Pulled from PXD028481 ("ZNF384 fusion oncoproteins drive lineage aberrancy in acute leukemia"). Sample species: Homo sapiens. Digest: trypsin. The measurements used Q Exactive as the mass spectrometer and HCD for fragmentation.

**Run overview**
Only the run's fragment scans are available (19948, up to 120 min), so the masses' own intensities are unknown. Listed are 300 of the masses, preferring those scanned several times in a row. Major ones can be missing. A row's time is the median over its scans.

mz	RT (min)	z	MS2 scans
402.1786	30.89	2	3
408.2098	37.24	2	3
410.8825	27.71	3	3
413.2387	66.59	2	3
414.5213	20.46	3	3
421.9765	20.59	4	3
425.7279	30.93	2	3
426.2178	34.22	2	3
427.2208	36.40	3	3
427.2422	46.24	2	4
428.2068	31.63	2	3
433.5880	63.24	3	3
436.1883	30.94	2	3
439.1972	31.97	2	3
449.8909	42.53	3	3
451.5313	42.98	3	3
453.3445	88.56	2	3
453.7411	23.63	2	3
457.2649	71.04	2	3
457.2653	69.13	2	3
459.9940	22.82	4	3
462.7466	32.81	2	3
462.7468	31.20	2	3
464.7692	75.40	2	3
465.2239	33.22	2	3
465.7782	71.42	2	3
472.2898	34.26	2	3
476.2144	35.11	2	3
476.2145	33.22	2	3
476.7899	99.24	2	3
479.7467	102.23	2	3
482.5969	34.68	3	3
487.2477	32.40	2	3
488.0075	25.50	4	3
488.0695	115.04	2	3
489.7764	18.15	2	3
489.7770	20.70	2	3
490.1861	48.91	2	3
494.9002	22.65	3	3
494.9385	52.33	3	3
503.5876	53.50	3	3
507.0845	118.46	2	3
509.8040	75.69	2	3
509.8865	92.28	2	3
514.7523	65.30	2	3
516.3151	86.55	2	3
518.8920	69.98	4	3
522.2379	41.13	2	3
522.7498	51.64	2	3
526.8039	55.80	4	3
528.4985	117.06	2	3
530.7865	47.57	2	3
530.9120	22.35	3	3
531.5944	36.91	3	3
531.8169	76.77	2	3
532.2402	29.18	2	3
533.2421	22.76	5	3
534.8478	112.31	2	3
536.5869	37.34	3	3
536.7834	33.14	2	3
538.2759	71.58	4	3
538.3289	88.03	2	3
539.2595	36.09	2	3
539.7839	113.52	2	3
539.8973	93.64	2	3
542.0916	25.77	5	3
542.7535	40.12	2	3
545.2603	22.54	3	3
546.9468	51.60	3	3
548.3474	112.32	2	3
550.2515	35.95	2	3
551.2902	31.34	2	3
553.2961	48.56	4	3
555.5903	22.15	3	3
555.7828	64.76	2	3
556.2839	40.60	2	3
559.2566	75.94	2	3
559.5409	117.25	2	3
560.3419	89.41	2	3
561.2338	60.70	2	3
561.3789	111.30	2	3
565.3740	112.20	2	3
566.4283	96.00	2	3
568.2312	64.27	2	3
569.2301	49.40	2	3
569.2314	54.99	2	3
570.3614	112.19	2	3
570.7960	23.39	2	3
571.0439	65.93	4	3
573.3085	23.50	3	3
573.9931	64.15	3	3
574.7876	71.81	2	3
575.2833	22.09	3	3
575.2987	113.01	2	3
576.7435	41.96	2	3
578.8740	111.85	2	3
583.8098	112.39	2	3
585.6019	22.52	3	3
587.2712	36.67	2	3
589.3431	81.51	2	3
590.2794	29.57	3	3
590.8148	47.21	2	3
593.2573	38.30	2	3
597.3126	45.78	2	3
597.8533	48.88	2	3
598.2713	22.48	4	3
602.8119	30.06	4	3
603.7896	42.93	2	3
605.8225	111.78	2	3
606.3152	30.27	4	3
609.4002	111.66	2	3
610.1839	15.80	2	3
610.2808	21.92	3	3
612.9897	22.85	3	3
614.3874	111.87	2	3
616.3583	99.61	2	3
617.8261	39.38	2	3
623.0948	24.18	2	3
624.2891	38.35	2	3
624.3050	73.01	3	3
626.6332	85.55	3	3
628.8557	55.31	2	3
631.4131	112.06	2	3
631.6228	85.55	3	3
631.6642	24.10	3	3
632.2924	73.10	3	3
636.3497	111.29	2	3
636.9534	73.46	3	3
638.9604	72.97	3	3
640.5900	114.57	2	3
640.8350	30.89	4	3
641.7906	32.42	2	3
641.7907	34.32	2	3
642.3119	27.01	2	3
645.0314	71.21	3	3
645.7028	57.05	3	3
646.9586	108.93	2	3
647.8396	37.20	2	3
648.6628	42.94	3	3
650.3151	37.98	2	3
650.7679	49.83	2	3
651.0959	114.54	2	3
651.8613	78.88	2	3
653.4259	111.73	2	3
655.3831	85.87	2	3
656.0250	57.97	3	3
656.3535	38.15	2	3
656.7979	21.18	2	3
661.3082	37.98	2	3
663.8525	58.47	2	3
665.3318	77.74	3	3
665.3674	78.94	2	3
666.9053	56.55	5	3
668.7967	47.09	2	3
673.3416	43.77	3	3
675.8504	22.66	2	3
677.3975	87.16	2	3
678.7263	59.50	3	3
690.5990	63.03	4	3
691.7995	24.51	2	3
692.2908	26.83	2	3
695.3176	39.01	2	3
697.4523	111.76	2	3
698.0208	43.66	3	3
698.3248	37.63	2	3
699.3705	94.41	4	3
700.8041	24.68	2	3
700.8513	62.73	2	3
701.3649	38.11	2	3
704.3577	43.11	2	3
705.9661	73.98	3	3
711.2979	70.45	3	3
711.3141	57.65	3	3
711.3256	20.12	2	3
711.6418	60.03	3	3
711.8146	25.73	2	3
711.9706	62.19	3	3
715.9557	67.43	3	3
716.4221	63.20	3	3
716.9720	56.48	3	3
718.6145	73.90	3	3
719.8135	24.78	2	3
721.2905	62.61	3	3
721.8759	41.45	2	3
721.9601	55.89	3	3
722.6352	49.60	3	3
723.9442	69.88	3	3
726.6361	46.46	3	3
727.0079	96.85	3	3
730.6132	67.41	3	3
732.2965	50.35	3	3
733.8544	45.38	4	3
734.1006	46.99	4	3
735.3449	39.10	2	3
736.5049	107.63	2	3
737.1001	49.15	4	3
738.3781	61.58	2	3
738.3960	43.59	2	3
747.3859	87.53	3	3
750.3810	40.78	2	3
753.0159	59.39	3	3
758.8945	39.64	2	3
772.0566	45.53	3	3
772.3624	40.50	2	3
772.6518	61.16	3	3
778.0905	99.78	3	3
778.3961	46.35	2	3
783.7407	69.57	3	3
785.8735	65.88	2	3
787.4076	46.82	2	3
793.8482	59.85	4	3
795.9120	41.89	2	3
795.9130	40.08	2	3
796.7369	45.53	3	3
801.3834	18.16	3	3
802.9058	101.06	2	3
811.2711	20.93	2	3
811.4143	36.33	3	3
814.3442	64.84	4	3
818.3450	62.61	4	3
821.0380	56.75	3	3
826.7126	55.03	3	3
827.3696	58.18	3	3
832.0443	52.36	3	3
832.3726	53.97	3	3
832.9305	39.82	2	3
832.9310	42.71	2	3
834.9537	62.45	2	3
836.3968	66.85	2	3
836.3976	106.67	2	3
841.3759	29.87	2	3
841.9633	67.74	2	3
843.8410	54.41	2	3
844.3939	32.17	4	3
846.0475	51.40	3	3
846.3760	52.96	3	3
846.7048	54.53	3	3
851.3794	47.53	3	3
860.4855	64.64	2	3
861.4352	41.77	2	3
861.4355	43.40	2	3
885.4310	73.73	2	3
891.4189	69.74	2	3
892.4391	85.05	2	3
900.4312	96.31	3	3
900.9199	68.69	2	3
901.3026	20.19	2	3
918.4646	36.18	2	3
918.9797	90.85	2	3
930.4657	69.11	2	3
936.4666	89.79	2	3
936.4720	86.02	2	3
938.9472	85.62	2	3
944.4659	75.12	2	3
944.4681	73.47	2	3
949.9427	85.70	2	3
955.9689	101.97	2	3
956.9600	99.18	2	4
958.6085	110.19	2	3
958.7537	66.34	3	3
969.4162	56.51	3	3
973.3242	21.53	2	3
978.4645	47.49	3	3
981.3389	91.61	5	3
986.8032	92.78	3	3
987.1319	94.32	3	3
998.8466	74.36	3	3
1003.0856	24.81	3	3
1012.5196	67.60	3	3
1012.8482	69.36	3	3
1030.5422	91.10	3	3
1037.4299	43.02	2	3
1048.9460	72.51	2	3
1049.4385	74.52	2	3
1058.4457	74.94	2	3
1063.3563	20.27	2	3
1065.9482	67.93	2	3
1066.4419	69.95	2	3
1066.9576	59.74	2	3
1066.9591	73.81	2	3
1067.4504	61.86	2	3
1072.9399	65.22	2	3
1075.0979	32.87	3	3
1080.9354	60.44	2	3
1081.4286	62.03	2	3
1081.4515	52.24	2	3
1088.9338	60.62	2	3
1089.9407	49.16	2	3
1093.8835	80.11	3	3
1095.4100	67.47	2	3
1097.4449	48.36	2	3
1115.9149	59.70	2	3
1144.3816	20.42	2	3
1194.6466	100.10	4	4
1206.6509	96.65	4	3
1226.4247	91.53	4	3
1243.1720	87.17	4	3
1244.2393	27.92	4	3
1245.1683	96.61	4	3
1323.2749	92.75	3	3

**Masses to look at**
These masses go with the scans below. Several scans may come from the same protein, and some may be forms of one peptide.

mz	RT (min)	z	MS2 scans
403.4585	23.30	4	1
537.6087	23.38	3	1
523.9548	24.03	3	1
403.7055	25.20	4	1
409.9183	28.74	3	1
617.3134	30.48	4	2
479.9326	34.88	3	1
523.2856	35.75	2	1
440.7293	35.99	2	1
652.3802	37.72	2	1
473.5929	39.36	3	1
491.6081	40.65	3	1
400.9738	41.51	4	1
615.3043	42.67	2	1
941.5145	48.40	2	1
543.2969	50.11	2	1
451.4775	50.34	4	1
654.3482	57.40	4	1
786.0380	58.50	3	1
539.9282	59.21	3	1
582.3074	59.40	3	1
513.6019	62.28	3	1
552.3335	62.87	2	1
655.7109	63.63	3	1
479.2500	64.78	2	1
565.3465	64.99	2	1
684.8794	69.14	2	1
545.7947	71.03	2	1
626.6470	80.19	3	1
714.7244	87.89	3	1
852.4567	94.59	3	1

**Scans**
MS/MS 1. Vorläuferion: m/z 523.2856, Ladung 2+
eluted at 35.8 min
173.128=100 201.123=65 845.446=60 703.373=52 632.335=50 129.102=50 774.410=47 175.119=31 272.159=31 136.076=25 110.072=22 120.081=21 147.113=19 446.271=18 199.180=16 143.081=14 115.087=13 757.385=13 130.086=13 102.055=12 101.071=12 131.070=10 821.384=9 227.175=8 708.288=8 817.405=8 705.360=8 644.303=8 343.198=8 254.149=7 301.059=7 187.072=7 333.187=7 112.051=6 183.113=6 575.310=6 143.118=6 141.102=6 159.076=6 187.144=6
Top hit: SLAAAGELSAR
Posterior probability: 99%
From: Homeobox protein Nkx-2.5 (NKX2-5, P52952)
Peak annotations:
175.119  y1
333.187  y3
446.271  y4
575.310  y5
632.335  y6
703.373  y7
774.410  y8
845.446  y9
201.123  b2
272.159  b3
343.198  b4
757.385  y8-NH3
183.113  b2-H2O
254.149  b3-H2O
173.128  a2
115.087  internal AA-CO
143.081  internal AA
159.076  internal SA
187.072  internal GE
102.055  E immonium

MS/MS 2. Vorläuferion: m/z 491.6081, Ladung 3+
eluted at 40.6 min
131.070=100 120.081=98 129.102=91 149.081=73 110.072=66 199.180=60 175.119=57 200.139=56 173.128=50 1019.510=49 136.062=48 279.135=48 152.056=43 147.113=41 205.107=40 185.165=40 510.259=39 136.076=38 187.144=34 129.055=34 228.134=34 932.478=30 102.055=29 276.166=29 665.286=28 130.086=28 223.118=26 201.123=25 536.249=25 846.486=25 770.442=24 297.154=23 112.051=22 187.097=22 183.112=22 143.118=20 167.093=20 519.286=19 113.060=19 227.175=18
Top hit: ILNLSGNELKSER
Posterior probability: 90%
From: Nuclear RNA export factor 1 (NXF1, Q9UBU9)
Peak annotations:
175.119  y1
519.286  y4
932.478  y8
1019.510  y9
510.259  y9++
227.175  b2
187.097  y3-H2O++
199.180  a2
102.055  E immonium

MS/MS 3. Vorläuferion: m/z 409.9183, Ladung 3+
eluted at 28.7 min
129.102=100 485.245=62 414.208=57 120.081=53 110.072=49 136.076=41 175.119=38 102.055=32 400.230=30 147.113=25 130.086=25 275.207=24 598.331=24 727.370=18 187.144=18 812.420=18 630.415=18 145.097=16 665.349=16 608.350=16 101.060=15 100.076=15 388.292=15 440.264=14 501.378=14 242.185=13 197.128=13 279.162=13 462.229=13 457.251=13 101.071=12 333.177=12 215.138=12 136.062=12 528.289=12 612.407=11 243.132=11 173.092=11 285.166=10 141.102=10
Top hit: EQLRAEILKK
Posterior probability: 95%
Runners-up: EQRLAEILKK (confidence 5%)
The peaks leave doubt about the order of one residue pair.
From: Nucleosome-remodeling factor subunit BPTF (BPTF, Q12830)
Peak annotations (best match):
147.113  y1
275.207  y2
388.292  y3
501.378  y4
630.415  y5
598.331  b5
727.370  b6
129.102  y1-H2O
130.086  y1-NH3
612.407  y5-H2O
102.055  a1
101.071  Q immonium

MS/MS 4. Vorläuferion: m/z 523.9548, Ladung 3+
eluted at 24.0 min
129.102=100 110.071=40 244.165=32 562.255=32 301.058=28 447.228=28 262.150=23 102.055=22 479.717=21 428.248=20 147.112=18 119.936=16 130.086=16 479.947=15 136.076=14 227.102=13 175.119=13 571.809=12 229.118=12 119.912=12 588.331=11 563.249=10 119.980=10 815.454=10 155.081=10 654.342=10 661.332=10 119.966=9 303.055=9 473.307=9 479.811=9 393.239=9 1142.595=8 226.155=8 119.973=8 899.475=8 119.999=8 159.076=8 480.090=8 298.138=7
Top hit: KVEAPETNIDKTPK
Posterior probability: 99%
From: Zinc finger CCCH domain-containing protein 11A (ZC3H11A, O75152)
Peak annotations:
147.112  y1
244.165  y2
473.307  y4
588.331  y5
815.454  y7
1142.595  y10
571.809  y10++
428.248  b4
654.342  b6
129.102  y1-H2O
130.086  y1-NH3
226.155  y2-H2O
899.475  y8-NH3
298.138  internal EAP
102.055  E immonium

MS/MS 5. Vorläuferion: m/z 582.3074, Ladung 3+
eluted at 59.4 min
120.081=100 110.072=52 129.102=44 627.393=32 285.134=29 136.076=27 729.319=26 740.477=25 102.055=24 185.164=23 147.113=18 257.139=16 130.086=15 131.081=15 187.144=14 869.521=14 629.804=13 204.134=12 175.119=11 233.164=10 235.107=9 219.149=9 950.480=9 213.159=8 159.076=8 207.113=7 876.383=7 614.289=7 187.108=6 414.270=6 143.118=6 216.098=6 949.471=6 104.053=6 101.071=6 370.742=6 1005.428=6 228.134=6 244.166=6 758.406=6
Top hit: HFTIDDFEIGRPLGK
Posterior probability: 99%
From: Aurora kinase B (AURKB, Q96GD4)
Peak annotations:
147.113  y1
204.134  y2
414.270  y4
627.393  y6
740.477  y7
370.742  y7++
869.521  y8
285.134  b2
614.289  b5
729.319  b6
876.383  b7
1005.428  b8
129.102  y1-H2O
130.086  y1-NH3
187.108  y2-NH3
257.139  a2
102.055  E immonium
110.072  H immonium
120.081  F immonium

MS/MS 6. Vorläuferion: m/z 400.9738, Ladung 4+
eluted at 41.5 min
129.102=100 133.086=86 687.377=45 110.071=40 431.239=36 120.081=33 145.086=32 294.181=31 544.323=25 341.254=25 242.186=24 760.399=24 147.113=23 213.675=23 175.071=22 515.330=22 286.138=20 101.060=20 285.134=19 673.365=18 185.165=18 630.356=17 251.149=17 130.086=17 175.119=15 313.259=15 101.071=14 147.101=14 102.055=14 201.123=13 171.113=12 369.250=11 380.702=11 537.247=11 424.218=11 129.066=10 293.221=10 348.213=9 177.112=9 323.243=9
Top hit: LKVIGQDSSEIHFK
Posterior probability: 99%
From: Small ubiquitin-related modifier 1 (SUMO1, P63165)
Peak annotations:
147.113  y1
294.181  y2
431.239  y3
544.323  y4
673.365  y5
760.399  y6
380.702  y6++
424.218  y7++
242.186  b2
341.254  b3
129.102  y1-H2O
130.086  y1-NH3
537.247  y9-NH3++
323.243  b3-H2O
313.259  a3
101.071  Q immonium
102.055  E immonium
110.071  H immonium
120.081  F immonium

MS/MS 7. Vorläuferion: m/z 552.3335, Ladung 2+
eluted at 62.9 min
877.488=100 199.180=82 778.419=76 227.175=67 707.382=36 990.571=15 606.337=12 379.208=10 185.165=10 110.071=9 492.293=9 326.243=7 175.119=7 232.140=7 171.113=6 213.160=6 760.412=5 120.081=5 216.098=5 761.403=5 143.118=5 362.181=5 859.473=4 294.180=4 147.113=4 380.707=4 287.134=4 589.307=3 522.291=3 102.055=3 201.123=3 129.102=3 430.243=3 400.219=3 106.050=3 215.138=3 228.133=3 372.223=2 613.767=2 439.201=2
Top hit: ILVATNLFGR
Posterior probability: 99%
From: Spliceosome RNA helicase DDX39B (DDX39B, Q13838) (or a close relative)
Peak annotations:
175.119  y1
232.140  y2
379.208  y3
492.293  y4
606.337  y5
707.382  y6
778.419  y7
877.488  y8
990.571  y9
227.175  b2
326.243  b3
362.181  y3-NH3
589.307  y5-NH3
760.412  y7-H2O
380.707  y7-H2O++
859.473  y8-H2O
430.243  y8-H2O++
199.180  a2
143.118  internal VA-CO
171.113  internal VA
185.165  internal LV-CO
213.160  internal LV
216.098  internal TN
228.133  internal NL
287.134  internal ATN
400.219  internal ATNL
120.081  F immonium

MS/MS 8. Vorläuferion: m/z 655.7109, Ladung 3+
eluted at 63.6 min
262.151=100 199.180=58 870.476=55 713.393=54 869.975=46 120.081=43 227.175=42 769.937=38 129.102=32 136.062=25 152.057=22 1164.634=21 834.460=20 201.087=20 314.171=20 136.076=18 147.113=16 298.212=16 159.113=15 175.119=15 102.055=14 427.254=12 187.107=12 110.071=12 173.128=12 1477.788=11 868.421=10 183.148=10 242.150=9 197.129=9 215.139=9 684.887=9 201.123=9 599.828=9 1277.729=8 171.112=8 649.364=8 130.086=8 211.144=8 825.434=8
Top hit: LLAEIGAVTLVSAPRPDSR
Posterior probability: 99%
From: tRNA-splicing endonuclease subunit Sen34 (TSEN34, Q9BSV6)
Peak annotations:
175.119  y1
262.151  y2
599.828  y11++
649.364  y12++
684.887  y13++
713.393  y14++
769.937  y15++
834.460  y16++
869.975  y17++
227.175  b2
298.212  b3
427.254  b4
868.421  y8-NH3
199.180  a2
159.113  internal VS-CO
171.112  internal IG
173.128  internal VT-CO
187.107  internal VS
197.129  internal TL-H2O
201.087  internal AE
201.123  internal VT
215.139  internal TL
242.150  internal IGA
314.171  internal LAE
102.055  E immonium
870.476  y17++ 13C

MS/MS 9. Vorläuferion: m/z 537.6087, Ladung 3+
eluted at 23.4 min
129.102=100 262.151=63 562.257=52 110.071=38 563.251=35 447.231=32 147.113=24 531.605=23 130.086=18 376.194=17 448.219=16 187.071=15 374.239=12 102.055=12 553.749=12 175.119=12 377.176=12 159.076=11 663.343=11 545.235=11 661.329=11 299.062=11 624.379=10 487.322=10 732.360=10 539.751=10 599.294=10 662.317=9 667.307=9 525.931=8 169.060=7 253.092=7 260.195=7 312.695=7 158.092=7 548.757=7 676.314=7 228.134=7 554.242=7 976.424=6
Top hit: EGVKTENNDHINLK
Posterior probability: 99%
From: Small ubiquitin-related modifier 2 (SUMO2, P61956)
Peak annotations:
147.113  y1
260.195  y2
374.239  y3
487.322  y4
624.379  y5
312.695  y5++
599.294  y10++
663.343  y11++
187.071  b2
676.314  b12++
129.102  y1-H2O
130.086  y1-NH3
169.060  b2-H2O
553.749  b10-H2O++
554.242  b10-NH3++
667.307  b12-H2O++
102.055  a1
159.076  a2
531.605  precursor-H2O+++
110.071  H immonium

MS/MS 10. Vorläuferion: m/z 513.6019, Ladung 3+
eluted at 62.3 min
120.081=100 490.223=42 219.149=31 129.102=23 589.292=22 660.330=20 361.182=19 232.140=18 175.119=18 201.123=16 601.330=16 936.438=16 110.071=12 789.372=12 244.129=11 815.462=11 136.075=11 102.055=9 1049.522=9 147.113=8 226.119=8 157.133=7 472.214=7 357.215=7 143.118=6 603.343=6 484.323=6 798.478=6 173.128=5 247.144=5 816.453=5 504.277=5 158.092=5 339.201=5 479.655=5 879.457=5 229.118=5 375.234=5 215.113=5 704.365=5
Top hit: FVDKLFEAVEEGR
Posterior probability: 99%
From: U4/U6 small nuclear ribonucleoprotein Prp3 (PRPF3, O43395)
Peak annotations:
175.119  y1
232.140  y2
361.182  y3
490.223  y4
589.292  y5
660.330  y6
789.372  y7
936.438  y8
1049.522  y9
247.144  b2
603.343  b5
879.457  b7
158.092  y1-NH3
215.113  y2-NH3
472.214  y4-H2O
219.149  a2
201.123  internal VE-CO
229.118  internal VE
244.129  internal DK
357.215  internal DKL
504.277  internal DKLF
102.055  E immonium
120.081  F immonium

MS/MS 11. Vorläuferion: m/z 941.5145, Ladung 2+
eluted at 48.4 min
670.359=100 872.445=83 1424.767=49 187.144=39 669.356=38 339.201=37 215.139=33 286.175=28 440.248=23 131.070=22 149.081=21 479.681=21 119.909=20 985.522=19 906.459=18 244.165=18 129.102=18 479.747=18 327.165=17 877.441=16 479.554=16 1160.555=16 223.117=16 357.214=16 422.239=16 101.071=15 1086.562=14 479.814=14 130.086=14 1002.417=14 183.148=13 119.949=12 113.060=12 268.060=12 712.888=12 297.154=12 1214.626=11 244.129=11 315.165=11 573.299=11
Top hit: TIAATPIQTLPQSQSTPK
Posterior probability: 99%
From: POU domain, class 2, transcription factor 1 (POU2F1, P14859)
Peak annotations:
244.165  y2
872.445  y8
985.522  y9
1086.562  y10
1214.626  y11
1424.767  y13
712.888  y13++
215.139  b2
286.175  b3
357.214  b4
129.102  y1-H2O
130.086  y1-NH3
339.201  b4-H2O
440.248  b5-H2O
187.144  a2
244.129  internal AAT
101.071  Q immonium

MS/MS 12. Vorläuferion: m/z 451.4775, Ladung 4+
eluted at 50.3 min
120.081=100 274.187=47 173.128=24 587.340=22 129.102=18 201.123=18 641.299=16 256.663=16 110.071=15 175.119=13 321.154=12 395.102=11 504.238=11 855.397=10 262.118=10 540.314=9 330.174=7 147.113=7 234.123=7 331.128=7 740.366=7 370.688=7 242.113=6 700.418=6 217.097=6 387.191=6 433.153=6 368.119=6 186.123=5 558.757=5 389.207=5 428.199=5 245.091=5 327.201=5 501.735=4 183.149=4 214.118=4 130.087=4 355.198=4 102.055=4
Top hit: GKSGPLFNFDVHDDVR
Posterior probability: 99%
From: Protein FAM50A (FAM50A, Q14320)
Peak annotations:
175.119  y1
274.187  y2
504.238  y4
641.299  y5
321.154  y5++
740.366  y6
370.688  y6++
855.397  y7
428.199  y7++
501.735  y8++
558.757  y9++
186.123  b2
330.174  b4
214.118  b5++
540.314  b6
234.123  internal FN-CO
242.113  internal SGP
262.118  internal FN
355.198  internal SGPL
368.119  internal HDD
110.071  H immonium
120.081  F immonium

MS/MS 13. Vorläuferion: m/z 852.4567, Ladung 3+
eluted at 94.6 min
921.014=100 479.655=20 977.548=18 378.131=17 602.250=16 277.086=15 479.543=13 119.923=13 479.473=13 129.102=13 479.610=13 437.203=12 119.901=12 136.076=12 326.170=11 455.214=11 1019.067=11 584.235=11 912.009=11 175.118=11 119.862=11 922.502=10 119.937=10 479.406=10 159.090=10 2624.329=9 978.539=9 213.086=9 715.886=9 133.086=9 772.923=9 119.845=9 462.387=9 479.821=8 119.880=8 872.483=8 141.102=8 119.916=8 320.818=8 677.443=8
Top hit: [Gln->pyro-Glu]-QLTEM[Oxidation]LPSILNQLGADSLTSLRR
Posterior probability: 90%
From: Transcription factor BTF3 (BTF3, P20290)
Peak annotations:
175.118  y1
715.886  y13++
872.483  y16++
921.014  y17++
977.548  y18++
326.170  b3
455.214  b4
602.250  b5
912.009  y17-H2O++
437.203  b4-H2O
584.235  b5-H2O
277.086  internal EM[Oxidation]
378.131  internal TEM[Oxidation]

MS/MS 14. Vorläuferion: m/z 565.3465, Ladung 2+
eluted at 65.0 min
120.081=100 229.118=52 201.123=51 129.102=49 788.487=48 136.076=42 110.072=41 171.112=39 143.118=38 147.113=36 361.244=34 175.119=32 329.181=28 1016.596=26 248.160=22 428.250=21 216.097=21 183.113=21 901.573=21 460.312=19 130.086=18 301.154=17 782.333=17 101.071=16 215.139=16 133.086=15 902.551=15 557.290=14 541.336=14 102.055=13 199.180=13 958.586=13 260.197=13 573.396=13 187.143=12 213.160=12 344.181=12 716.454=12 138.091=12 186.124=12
Top hit: IDISQLVITK
Posterior probability: 99%
From: DNA polymerase delta catalytic subunit (POLD1, P28340)
Peak annotations:
147.113  y1
248.160  y2
361.244  y3
460.312  y4
573.396  y5
788.487  y7
901.573  y8
1016.596  y9
229.118  b2
557.290  b5
129.102  y1-H2O
130.086  y1-NH3
201.123  a2
329.181  internal ISQ
428.250  internal SQLV
101.071  Q immonium

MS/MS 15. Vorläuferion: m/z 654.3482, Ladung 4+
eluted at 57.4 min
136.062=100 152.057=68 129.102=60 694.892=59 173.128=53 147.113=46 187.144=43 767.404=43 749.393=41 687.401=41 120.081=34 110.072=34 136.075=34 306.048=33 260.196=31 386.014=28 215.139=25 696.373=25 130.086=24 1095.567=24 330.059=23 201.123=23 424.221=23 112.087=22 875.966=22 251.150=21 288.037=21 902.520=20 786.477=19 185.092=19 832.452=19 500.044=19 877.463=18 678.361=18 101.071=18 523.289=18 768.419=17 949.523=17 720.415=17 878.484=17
Top hit: TVLHTGSAPSSSTPFNKEELSAILK
Posterior probability: 90%
From: Chromodomain-helicase-DNA-binding protein 1 (CHD1, O14646)
Peak annotations:
147.113  y1
260.196  y2
187.144  y3++
902.520  y8
694.892  y12++
832.452  y15++
875.966  y16++
201.123  b2
696.373  b7
767.404  b8
129.102  y1-H2O
130.086  y1-NH3
678.361  b7-H2O
749.393  b8-H2O
173.128  a2
185.092  internal PS
251.150  internal LH
110.072  H immonium
120.081  F immonium

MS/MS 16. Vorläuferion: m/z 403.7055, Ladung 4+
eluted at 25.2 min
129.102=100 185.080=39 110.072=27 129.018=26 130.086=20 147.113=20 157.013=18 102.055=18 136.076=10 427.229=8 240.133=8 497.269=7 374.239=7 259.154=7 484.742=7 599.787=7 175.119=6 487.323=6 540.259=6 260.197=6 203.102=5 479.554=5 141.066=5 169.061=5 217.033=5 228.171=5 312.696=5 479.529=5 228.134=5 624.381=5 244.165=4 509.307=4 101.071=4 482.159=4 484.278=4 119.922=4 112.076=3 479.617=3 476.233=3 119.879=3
Relative to scan 9, this peptide measures about 0.99 Da heavier. Recurring here: that scan's y1, y2, y3, y4, y5 and y5++. Moved by the same mass, divided by the ion's charge: scan 9's y10++ to 599.787.
Top hit: EGVKTEN[Deamidated]NDHINLK
Posterior probability: 90%
Runners-up: EGVKTENN[Deamidated]DHINLK (confidence 10%)
Same sequence; the site is what is uncertain.
From: Small ubiquitin-related modifier 2 (SUMO2, P61956)
Peak annotations (best match):
147.113  y1
260.197  y2
374.239  y3
487.323  y4
244.165  y4++
624.381  y5
312.696  y5++
427.229  y7++
484.742  y8++
599.787  y10++
129.102  y1-H2O
130.086  y1-NH3
476.233  y8-NH3++
540.259  y9-H2O++
169.061  b2-H2O
497.269  b5-H2O
102.055  a1
482.159  internal N[Deamidated]NDH
110.072  H immonium

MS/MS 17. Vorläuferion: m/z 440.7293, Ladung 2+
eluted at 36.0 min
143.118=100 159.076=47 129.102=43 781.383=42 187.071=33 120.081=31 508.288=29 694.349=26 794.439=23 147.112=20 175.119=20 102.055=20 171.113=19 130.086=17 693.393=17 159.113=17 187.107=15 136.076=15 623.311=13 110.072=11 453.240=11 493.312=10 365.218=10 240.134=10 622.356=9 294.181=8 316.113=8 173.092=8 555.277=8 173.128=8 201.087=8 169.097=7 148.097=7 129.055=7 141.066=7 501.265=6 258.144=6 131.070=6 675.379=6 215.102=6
Top hit: VSADSFVR
Posterior probability: 99%
From: DNA replication complex GINS protein PSF2 (GINS2, Q9Y248)
Peak annotations:
175.119  y1
508.288  y4
623.311  y5
694.349  y6
781.383  y7
187.107  b2
258.144  b3
169.097  b2-H2O
240.134  b3-H2O
159.113  a2
120.081  F immonium

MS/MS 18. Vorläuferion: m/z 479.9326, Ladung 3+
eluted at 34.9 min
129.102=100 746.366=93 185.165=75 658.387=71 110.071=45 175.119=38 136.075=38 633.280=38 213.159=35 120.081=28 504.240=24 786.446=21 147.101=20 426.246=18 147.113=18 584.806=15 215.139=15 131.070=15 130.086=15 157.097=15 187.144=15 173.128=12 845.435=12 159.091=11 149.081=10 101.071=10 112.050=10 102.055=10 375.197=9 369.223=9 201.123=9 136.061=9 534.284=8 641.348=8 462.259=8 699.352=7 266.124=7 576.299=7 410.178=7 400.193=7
Top hit: GVLTSGHQPSSVLR
Posterior probability: 99%
From: E3 SUMO-protein ligase PIAS3 (PIAS3, Q9Y6X2)
Peak annotations:
175.119  y1
658.387  y6
786.446  y7
462.259  y8++
534.284  y10++
584.806  y11++
641.348  y12++
157.097  b2
576.299  y11-NH3++
129.102  a2
410.178  internal SGHQ
101.071  Q immonium
110.071  H immonium

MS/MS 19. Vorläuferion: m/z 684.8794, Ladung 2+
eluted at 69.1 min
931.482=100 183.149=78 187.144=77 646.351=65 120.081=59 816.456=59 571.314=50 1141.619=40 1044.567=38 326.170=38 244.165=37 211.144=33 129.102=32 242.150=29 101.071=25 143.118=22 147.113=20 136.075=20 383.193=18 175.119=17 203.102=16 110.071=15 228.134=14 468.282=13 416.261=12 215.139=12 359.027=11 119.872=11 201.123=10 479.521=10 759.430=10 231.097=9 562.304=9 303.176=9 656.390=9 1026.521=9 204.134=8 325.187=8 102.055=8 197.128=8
Top hit: GGLPLDGITELAGR
Posterior probability: 99%
From: DNA repair protein XRCC3 (XRCC3, O43542)
Peak annotations:
175.119  y1
303.176  y3
416.261  y4
646.351  y6
759.430  y7
816.456  y8
931.482  y9
1044.567  y10
1141.619  y11
571.314  y11++
228.134  b3
325.187  b4
562.304  y11-H2O++
183.149  internal LP-CO
187.144  internal IT-CO
197.128  internal IT-H2O
203.102  internal TE-CO
211.144  internal LP
215.139  internal IT
231.097  internal TE
242.150  internal LAG
326.170  internal PLD
383.193  internal PLDG
102.055  E immonium

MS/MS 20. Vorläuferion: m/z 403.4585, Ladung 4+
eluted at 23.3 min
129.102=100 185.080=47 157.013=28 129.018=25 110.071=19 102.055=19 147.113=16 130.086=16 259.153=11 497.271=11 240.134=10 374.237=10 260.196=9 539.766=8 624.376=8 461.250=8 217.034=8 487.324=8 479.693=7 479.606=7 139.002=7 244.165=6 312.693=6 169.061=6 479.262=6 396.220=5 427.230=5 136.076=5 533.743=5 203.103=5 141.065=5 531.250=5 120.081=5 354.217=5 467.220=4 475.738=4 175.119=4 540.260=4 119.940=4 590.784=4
Same neutral mass as scan 9, in a different charge state and at about the same time. The peaks in common include that scan's y1, y2, y3, y4, y5 and y5++.
Top hit: EGVKTENNDHINLK
Posterior probability: 90%
From: Small ubiquitin-related modifier 2 (SUMO2, P61956)
Peak annotations:
147.113  y1
260.196  y2
374.237  y3
487.324  y4
244.165  y4++
624.376  y5
312.693  y5++
427.230  y7++
129.102  y1-H2O
130.086  y1-NH3
475.738  y8-NH3++
539.766  y9-H2O++
540.260  y9-NH3++
590.784  y10-NH3++
169.061  b2-H2O
396.220  b4-H2O
497.271  b5-H2O
102.055  a1
110.071  H immonium

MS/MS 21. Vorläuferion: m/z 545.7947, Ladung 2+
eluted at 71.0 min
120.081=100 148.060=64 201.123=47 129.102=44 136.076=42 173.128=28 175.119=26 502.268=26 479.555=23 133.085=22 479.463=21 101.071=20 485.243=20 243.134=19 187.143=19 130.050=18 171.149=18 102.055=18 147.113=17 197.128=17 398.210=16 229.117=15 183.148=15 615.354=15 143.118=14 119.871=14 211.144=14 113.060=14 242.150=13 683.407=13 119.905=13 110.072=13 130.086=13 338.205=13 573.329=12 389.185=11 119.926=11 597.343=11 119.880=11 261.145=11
Top hit: QLLM[Oxidation]LQSLE
Posterior probability: 99%
From: AP-2 complex subunit sigma (AP2S1, P53680)
Peak annotations:
148.060  y1
261.145  y2
242.150  b2
502.268  b4
615.354  b5
130.050  y1-H2O
243.134  y2-H2O
338.205  b3-NH3
485.243  b4-NH3
597.343  b5-H2O
101.071  a1
389.185  internal M[Oxidation]LQ
102.055  E immonium

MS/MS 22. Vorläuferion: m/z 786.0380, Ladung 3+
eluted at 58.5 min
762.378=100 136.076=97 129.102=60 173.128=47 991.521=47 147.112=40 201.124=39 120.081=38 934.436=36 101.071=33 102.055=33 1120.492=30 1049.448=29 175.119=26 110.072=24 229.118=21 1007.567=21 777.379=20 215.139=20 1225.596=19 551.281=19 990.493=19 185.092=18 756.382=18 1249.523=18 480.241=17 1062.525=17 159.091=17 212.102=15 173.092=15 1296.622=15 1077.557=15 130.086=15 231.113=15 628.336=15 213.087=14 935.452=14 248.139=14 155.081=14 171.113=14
Top hit: GATGATTTIYAVEADGDPNAGFEK
Posterior probability: 90%
From: Chromodomain-helicase-DNA-binding protein 1 (CHD1, O14646)
Peak annotations:
147.112  y1
480.241  y4
551.281  y5
762.378  y7
934.436  y9
1049.448  y10
1120.492  y11
1249.523  y12
129.102  y1-H2O
130.086  y1-NH3
212.102  b3-H2O
756.382  b9-H2O
990.493  b11-H2O
101.071  a2
155.081  internal AT-H2O
171.113  internal AV
173.092  internal AT
185.092  internal DP-CO
201.124  internal VE-CO
213.087  internal DP
215.139  internal TI
229.118  internal VE
102.055  E immonium
120.081  F immonium
136.076  Y immonium

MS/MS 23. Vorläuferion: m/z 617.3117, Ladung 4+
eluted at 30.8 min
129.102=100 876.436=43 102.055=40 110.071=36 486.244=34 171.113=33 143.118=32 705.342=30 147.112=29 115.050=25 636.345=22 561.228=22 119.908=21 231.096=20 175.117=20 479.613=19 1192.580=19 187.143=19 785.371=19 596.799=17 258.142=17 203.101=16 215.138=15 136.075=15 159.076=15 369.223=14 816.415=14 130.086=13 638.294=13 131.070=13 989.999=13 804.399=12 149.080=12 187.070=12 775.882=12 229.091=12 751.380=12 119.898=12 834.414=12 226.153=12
Top hit: IGSTENISNTKEPSEKLESTSSK
Posterior probability: 90%
From: E3 ubiquitin-protein ligase RBBP6 (RBBP6, Q7Z6E9)
Peak annotations:
147.112  y1
638.294  y6
751.380  y7
596.799  y11++
876.436  y16++
989.999  y18++
171.113  b2
258.142  b3
129.102  y1-H2O
130.086  y1-NH3
203.101  y4-NH3++
785.371  b8-NH3
143.118  a2
102.055  E immonium

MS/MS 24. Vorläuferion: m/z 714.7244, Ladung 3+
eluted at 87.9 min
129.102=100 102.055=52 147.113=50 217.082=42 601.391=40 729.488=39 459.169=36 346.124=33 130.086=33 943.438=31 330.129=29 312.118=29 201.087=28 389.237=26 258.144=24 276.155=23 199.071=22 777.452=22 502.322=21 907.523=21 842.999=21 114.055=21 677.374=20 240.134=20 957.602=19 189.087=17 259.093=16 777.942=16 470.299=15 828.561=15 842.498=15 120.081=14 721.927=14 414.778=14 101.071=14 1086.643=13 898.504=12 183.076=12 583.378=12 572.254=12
Top hit: [Acetyl]-ASEELQKDLEEVKVLLEK
Posterior probability: 99%
From: Calcyclin-binding protein (CACYBP, Q9HB71)
Peak annotations:
147.113  y1
276.155  y2
389.237  y3
502.322  y4
601.391  y5
729.488  y6
828.561  y7
414.778  y7++
957.602  y8
1086.643  y9
721.927  y12++
842.498  y14++
114.055  b1
201.087  b2
330.129  b3
459.169  b4
572.254  b5
943.438  b8
129.102  y1-H2O
130.086  y1-NH3
258.144  y2-H2O
583.378  y5-H2O
470.299  y8-H2O++
777.452  y13-NH3++
898.504  y15-NH3++
183.076  b2-H2O
312.118  b3-H2O
189.087  internal SE-CO
199.071  internal SE-H2O
217.082  internal SE
259.093  internal EE
346.124  internal SEE
101.071  Q immonium
102.055  E immonium
842.999  y14++ 13C

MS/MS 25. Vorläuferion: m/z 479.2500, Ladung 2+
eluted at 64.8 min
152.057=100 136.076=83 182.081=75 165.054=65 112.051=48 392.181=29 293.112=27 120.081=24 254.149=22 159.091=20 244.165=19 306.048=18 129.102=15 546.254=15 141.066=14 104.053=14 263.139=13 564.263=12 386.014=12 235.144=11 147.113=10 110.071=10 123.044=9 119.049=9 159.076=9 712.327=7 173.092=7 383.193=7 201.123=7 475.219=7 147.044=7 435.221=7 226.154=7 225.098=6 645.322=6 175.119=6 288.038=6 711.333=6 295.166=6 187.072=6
Top hit: ATVYEVIY
Posterior probability: 99%
From: Transducin-like enhancer protein 3 (TLE3, Q04726) (or a close relative)
Peak annotations:
182.081  y1
295.166  y2
173.092  b2
435.221  b4
564.263  b5
254.149  b3-H2O
546.254  b5-H2O
645.322  b6-H2O
244.165  a3
392.181  internal VYE
136.076  Y immonium

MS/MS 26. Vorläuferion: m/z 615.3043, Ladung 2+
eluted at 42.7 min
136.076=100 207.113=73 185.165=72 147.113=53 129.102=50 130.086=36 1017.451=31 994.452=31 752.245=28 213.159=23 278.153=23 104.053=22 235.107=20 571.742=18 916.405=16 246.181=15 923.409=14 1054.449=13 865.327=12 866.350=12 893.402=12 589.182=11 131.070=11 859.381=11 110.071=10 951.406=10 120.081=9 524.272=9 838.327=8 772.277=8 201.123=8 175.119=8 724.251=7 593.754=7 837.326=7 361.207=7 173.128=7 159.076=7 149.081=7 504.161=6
Top hit: LVTGGYDYDVK
Posterior probability: 99%
From: WD repeat-containing protein 70 (WDR70, Q9NW82)
Peak annotations:
147.113  y1
246.181  y2
361.207  y3
524.272  y4
859.381  y7
916.405  y8
1017.451  y9
213.159  b2
129.102  y1-H2O
130.086  y1-NH3
185.165  a2
159.076  internal TG
173.128  internal VT-CO
201.123  internal VT
136.076  Y immonium

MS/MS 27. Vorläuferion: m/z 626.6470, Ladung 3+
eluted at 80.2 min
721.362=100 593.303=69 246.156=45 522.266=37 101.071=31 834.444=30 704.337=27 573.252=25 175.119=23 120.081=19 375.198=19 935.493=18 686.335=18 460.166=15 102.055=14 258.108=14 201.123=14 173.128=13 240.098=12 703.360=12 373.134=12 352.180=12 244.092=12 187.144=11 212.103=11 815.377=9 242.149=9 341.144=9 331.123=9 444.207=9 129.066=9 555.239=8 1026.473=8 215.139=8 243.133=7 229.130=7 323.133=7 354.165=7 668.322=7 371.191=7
Top hit: QLEEVSLETRAQAM[Oxidation]EK
Posterior probability: 90%
From: Centromere-associated protein E (CENPE, Q02224)
Peak annotations:
212.103  y3++
242.149  b2
371.191  b3
686.335  b6
593.303  b10++
354.165  b3-NH3
668.322  b6-H2O
101.071  a1
102.055  E immonium

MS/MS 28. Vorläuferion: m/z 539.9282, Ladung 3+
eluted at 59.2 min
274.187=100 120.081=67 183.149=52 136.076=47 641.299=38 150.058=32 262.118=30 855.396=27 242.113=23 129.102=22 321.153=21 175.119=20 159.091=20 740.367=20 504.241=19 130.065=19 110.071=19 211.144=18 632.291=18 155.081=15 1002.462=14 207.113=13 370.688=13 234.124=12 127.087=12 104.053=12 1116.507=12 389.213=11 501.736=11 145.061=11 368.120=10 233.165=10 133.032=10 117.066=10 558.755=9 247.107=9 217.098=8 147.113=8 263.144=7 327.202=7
Compared with scan 12, this peptide measures about 185.12 Da lighter. Recurring here: that scan's y4, y5, y5++, y6, y6++, y7, y8++ and y9++. Shifted by that mass: scan 12's b4 to 145.061 (b2 here).
Top hit: SGPLFNFDVHDDVR
Posterior probability: 99%
From: Protein FAM50A (FAM50A, Q14320)
Peak annotations:
175.119  y1
274.187  y2
389.213  y3
504.241  y4
641.299  y5
321.153  y5++
740.367  y6
370.688  y6++
855.396  y7
1002.462  y8
501.736  y8++
1116.507  y9
558.755  y9++
632.291  y10++
145.061  b2
242.113  b3
117.066  a2
127.087  internal GP-CO
155.081  internal GP
183.149  internal PL-CO
211.144  internal PL
234.124  internal FN-CO
262.118  internal FN
368.120  internal HDD
110.071  H immonium
120.081  F immonium

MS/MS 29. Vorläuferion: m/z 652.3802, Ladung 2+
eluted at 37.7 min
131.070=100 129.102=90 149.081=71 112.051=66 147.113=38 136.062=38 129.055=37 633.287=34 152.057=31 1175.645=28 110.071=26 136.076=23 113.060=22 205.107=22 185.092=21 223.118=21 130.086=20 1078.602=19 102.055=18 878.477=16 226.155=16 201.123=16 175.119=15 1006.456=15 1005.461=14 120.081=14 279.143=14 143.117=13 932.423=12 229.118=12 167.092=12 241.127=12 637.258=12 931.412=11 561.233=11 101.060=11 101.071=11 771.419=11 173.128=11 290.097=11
Top hit: KPSISITTESLK
Posterior probability: 90%
From: Apoptotic chromatin condensation inducer in the nucleus (ACIN1, Q9UKV3)
Peak annotations:
147.113  y1
878.477  y8
1078.602  y10
1175.645  y11
226.155  b2
129.102  y1-H2O
130.086  y1-NH3
102.055  E immonium

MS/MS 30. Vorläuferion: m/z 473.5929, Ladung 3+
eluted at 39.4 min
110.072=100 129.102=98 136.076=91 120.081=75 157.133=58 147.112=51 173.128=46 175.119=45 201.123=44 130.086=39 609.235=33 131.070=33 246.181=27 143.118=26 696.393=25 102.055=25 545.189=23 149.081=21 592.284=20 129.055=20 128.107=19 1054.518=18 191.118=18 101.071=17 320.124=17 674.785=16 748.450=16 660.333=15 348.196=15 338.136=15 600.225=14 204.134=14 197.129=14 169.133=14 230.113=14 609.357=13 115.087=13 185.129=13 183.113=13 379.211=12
Top hit: VGTHGGTLSSYIVK
Posterior probability: 90%
From: WD repeat-containing protein 70 (WDR70, Q9NW82)
Peak annotations:
147.112  y1
246.181  y2
609.357  y5
696.393  y6
130.086  y1-NH3
592.284  b7-H2O
129.102  a2
320.124  internal SSY-H2O
338.136  internal SSY
110.072  H immonium
136.076  Y immonium

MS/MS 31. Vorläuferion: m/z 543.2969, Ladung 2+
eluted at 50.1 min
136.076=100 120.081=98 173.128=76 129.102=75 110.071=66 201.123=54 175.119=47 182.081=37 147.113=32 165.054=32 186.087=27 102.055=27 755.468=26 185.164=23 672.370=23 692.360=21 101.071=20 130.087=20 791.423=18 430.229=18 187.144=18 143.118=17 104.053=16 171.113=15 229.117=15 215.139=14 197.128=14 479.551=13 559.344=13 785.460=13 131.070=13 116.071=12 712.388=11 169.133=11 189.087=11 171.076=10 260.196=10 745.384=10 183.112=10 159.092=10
Top hit: KATVYEVIY
Posterior probability: 90%
From: Transducin-like enhancer protein 3 (TLE3, Q04726) (or a close relative)
Peak annotations:
182.081  y1
692.360  b6
791.423  b7
183.112  b2-NH3
102.055  E immonium
136.076  Y immonium

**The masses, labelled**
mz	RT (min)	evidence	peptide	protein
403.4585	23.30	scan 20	EGVKTENNDHINLK	SUMO2
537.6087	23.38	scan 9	EGVKTENNDHINLK	SUMO2
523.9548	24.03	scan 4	KVEAPETNIDKTPK	ZC3H11A
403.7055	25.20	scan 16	EGVKTEN[Deamidated]NDHINLK (site uncertain)	SUMO2
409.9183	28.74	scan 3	EQLRAEILKK	BPTF
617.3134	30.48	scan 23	IGSTENISNTKEPSEKLESTSSK	RBBP6
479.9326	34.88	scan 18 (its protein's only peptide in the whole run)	GVLTSGHQPSSVLR	PIAS3 (rests on one peptide)
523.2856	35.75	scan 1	SLAAAGELSAR	NKX2-5
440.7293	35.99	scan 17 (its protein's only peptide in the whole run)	VSADSFVR	GINS2 (rests on one peptide)
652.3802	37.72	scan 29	KPSISITTESLK	ACIN1
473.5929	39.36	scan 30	VGTHGGTLSSYIVK	WDR70
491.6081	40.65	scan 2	ILNLSGNELKSER	NXF1
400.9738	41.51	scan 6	LKVIGQDSSEIHFK	SUMO1
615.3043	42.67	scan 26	LVTGGYDYDVK	WDR70
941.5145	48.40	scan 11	TIAATPIQTLPQSQSTPK	POU2F1
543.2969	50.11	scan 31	KATVYEVIY	TLE3 (or a close relative)
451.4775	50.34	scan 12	GKSGPLFNFDVHDDVR	FAM50A
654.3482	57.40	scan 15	TVLHTGSAPSSSTPFNKEELSAILK	CHD1
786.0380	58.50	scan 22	GATGATTTIYAVEADGDPNAGFEK	CHD1
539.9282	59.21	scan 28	SGPLFNFDVHDDVR	FAM50A
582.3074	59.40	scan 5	HFTIDDFEIGRPLGK	AURKB
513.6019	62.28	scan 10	FVDKLFEAVEEGR	PRPF3
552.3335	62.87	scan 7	ILVATNLFGR	DDX39B (or a close relative)
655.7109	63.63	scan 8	LLAEIGAVTLVSAPRPDSR	TSEN34
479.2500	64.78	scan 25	ATVYEVIY	TLE3 (or a close relative)
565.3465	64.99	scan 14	IDISQLVITK	POLD1
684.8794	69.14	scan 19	GGLPLDGITELAGR	XRCC3
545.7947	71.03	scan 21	QLLM[Oxidation]LQSLE	AP2S1
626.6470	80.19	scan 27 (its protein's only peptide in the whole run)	QLEEVSLETRAQAM[Oxidation]EK	CENPE (rests on one peptide)
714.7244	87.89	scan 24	[Acetyl]-ASEELQKDLEEVKVLLEK	CACYBP
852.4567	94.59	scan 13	[Gln->pyro-Glu]-QLTEM[Oxidation]LPSILNQLGADSLTSLRR	BTF3

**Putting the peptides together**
- Scans 12 and 28: 2 peptides of Protein FAM50A (FAM50A, Q14320). These scans cover residues 274-289 of its 339 residues.
- Scans 15 and 22: 2 peptides of Chromodomain-helicase-DNA-binding protein 1 (CHD1, O14646). These scans cover residues 286-309 and 946-970 of its 1710 residues.
- Scans 25 and 31: 2 peptides of Transducin-like enhancer protein 3 (TLE3, Q04726). These scans cover residues 764-772 of its 772 residues. Each could also come from a close relative.
- Scans 26 and 30: 2 peptides of WD repeat-containing protein 70 (WDR70, Q9NW82). These scans cover residues 197-207 and 577-590 of its 654 residues.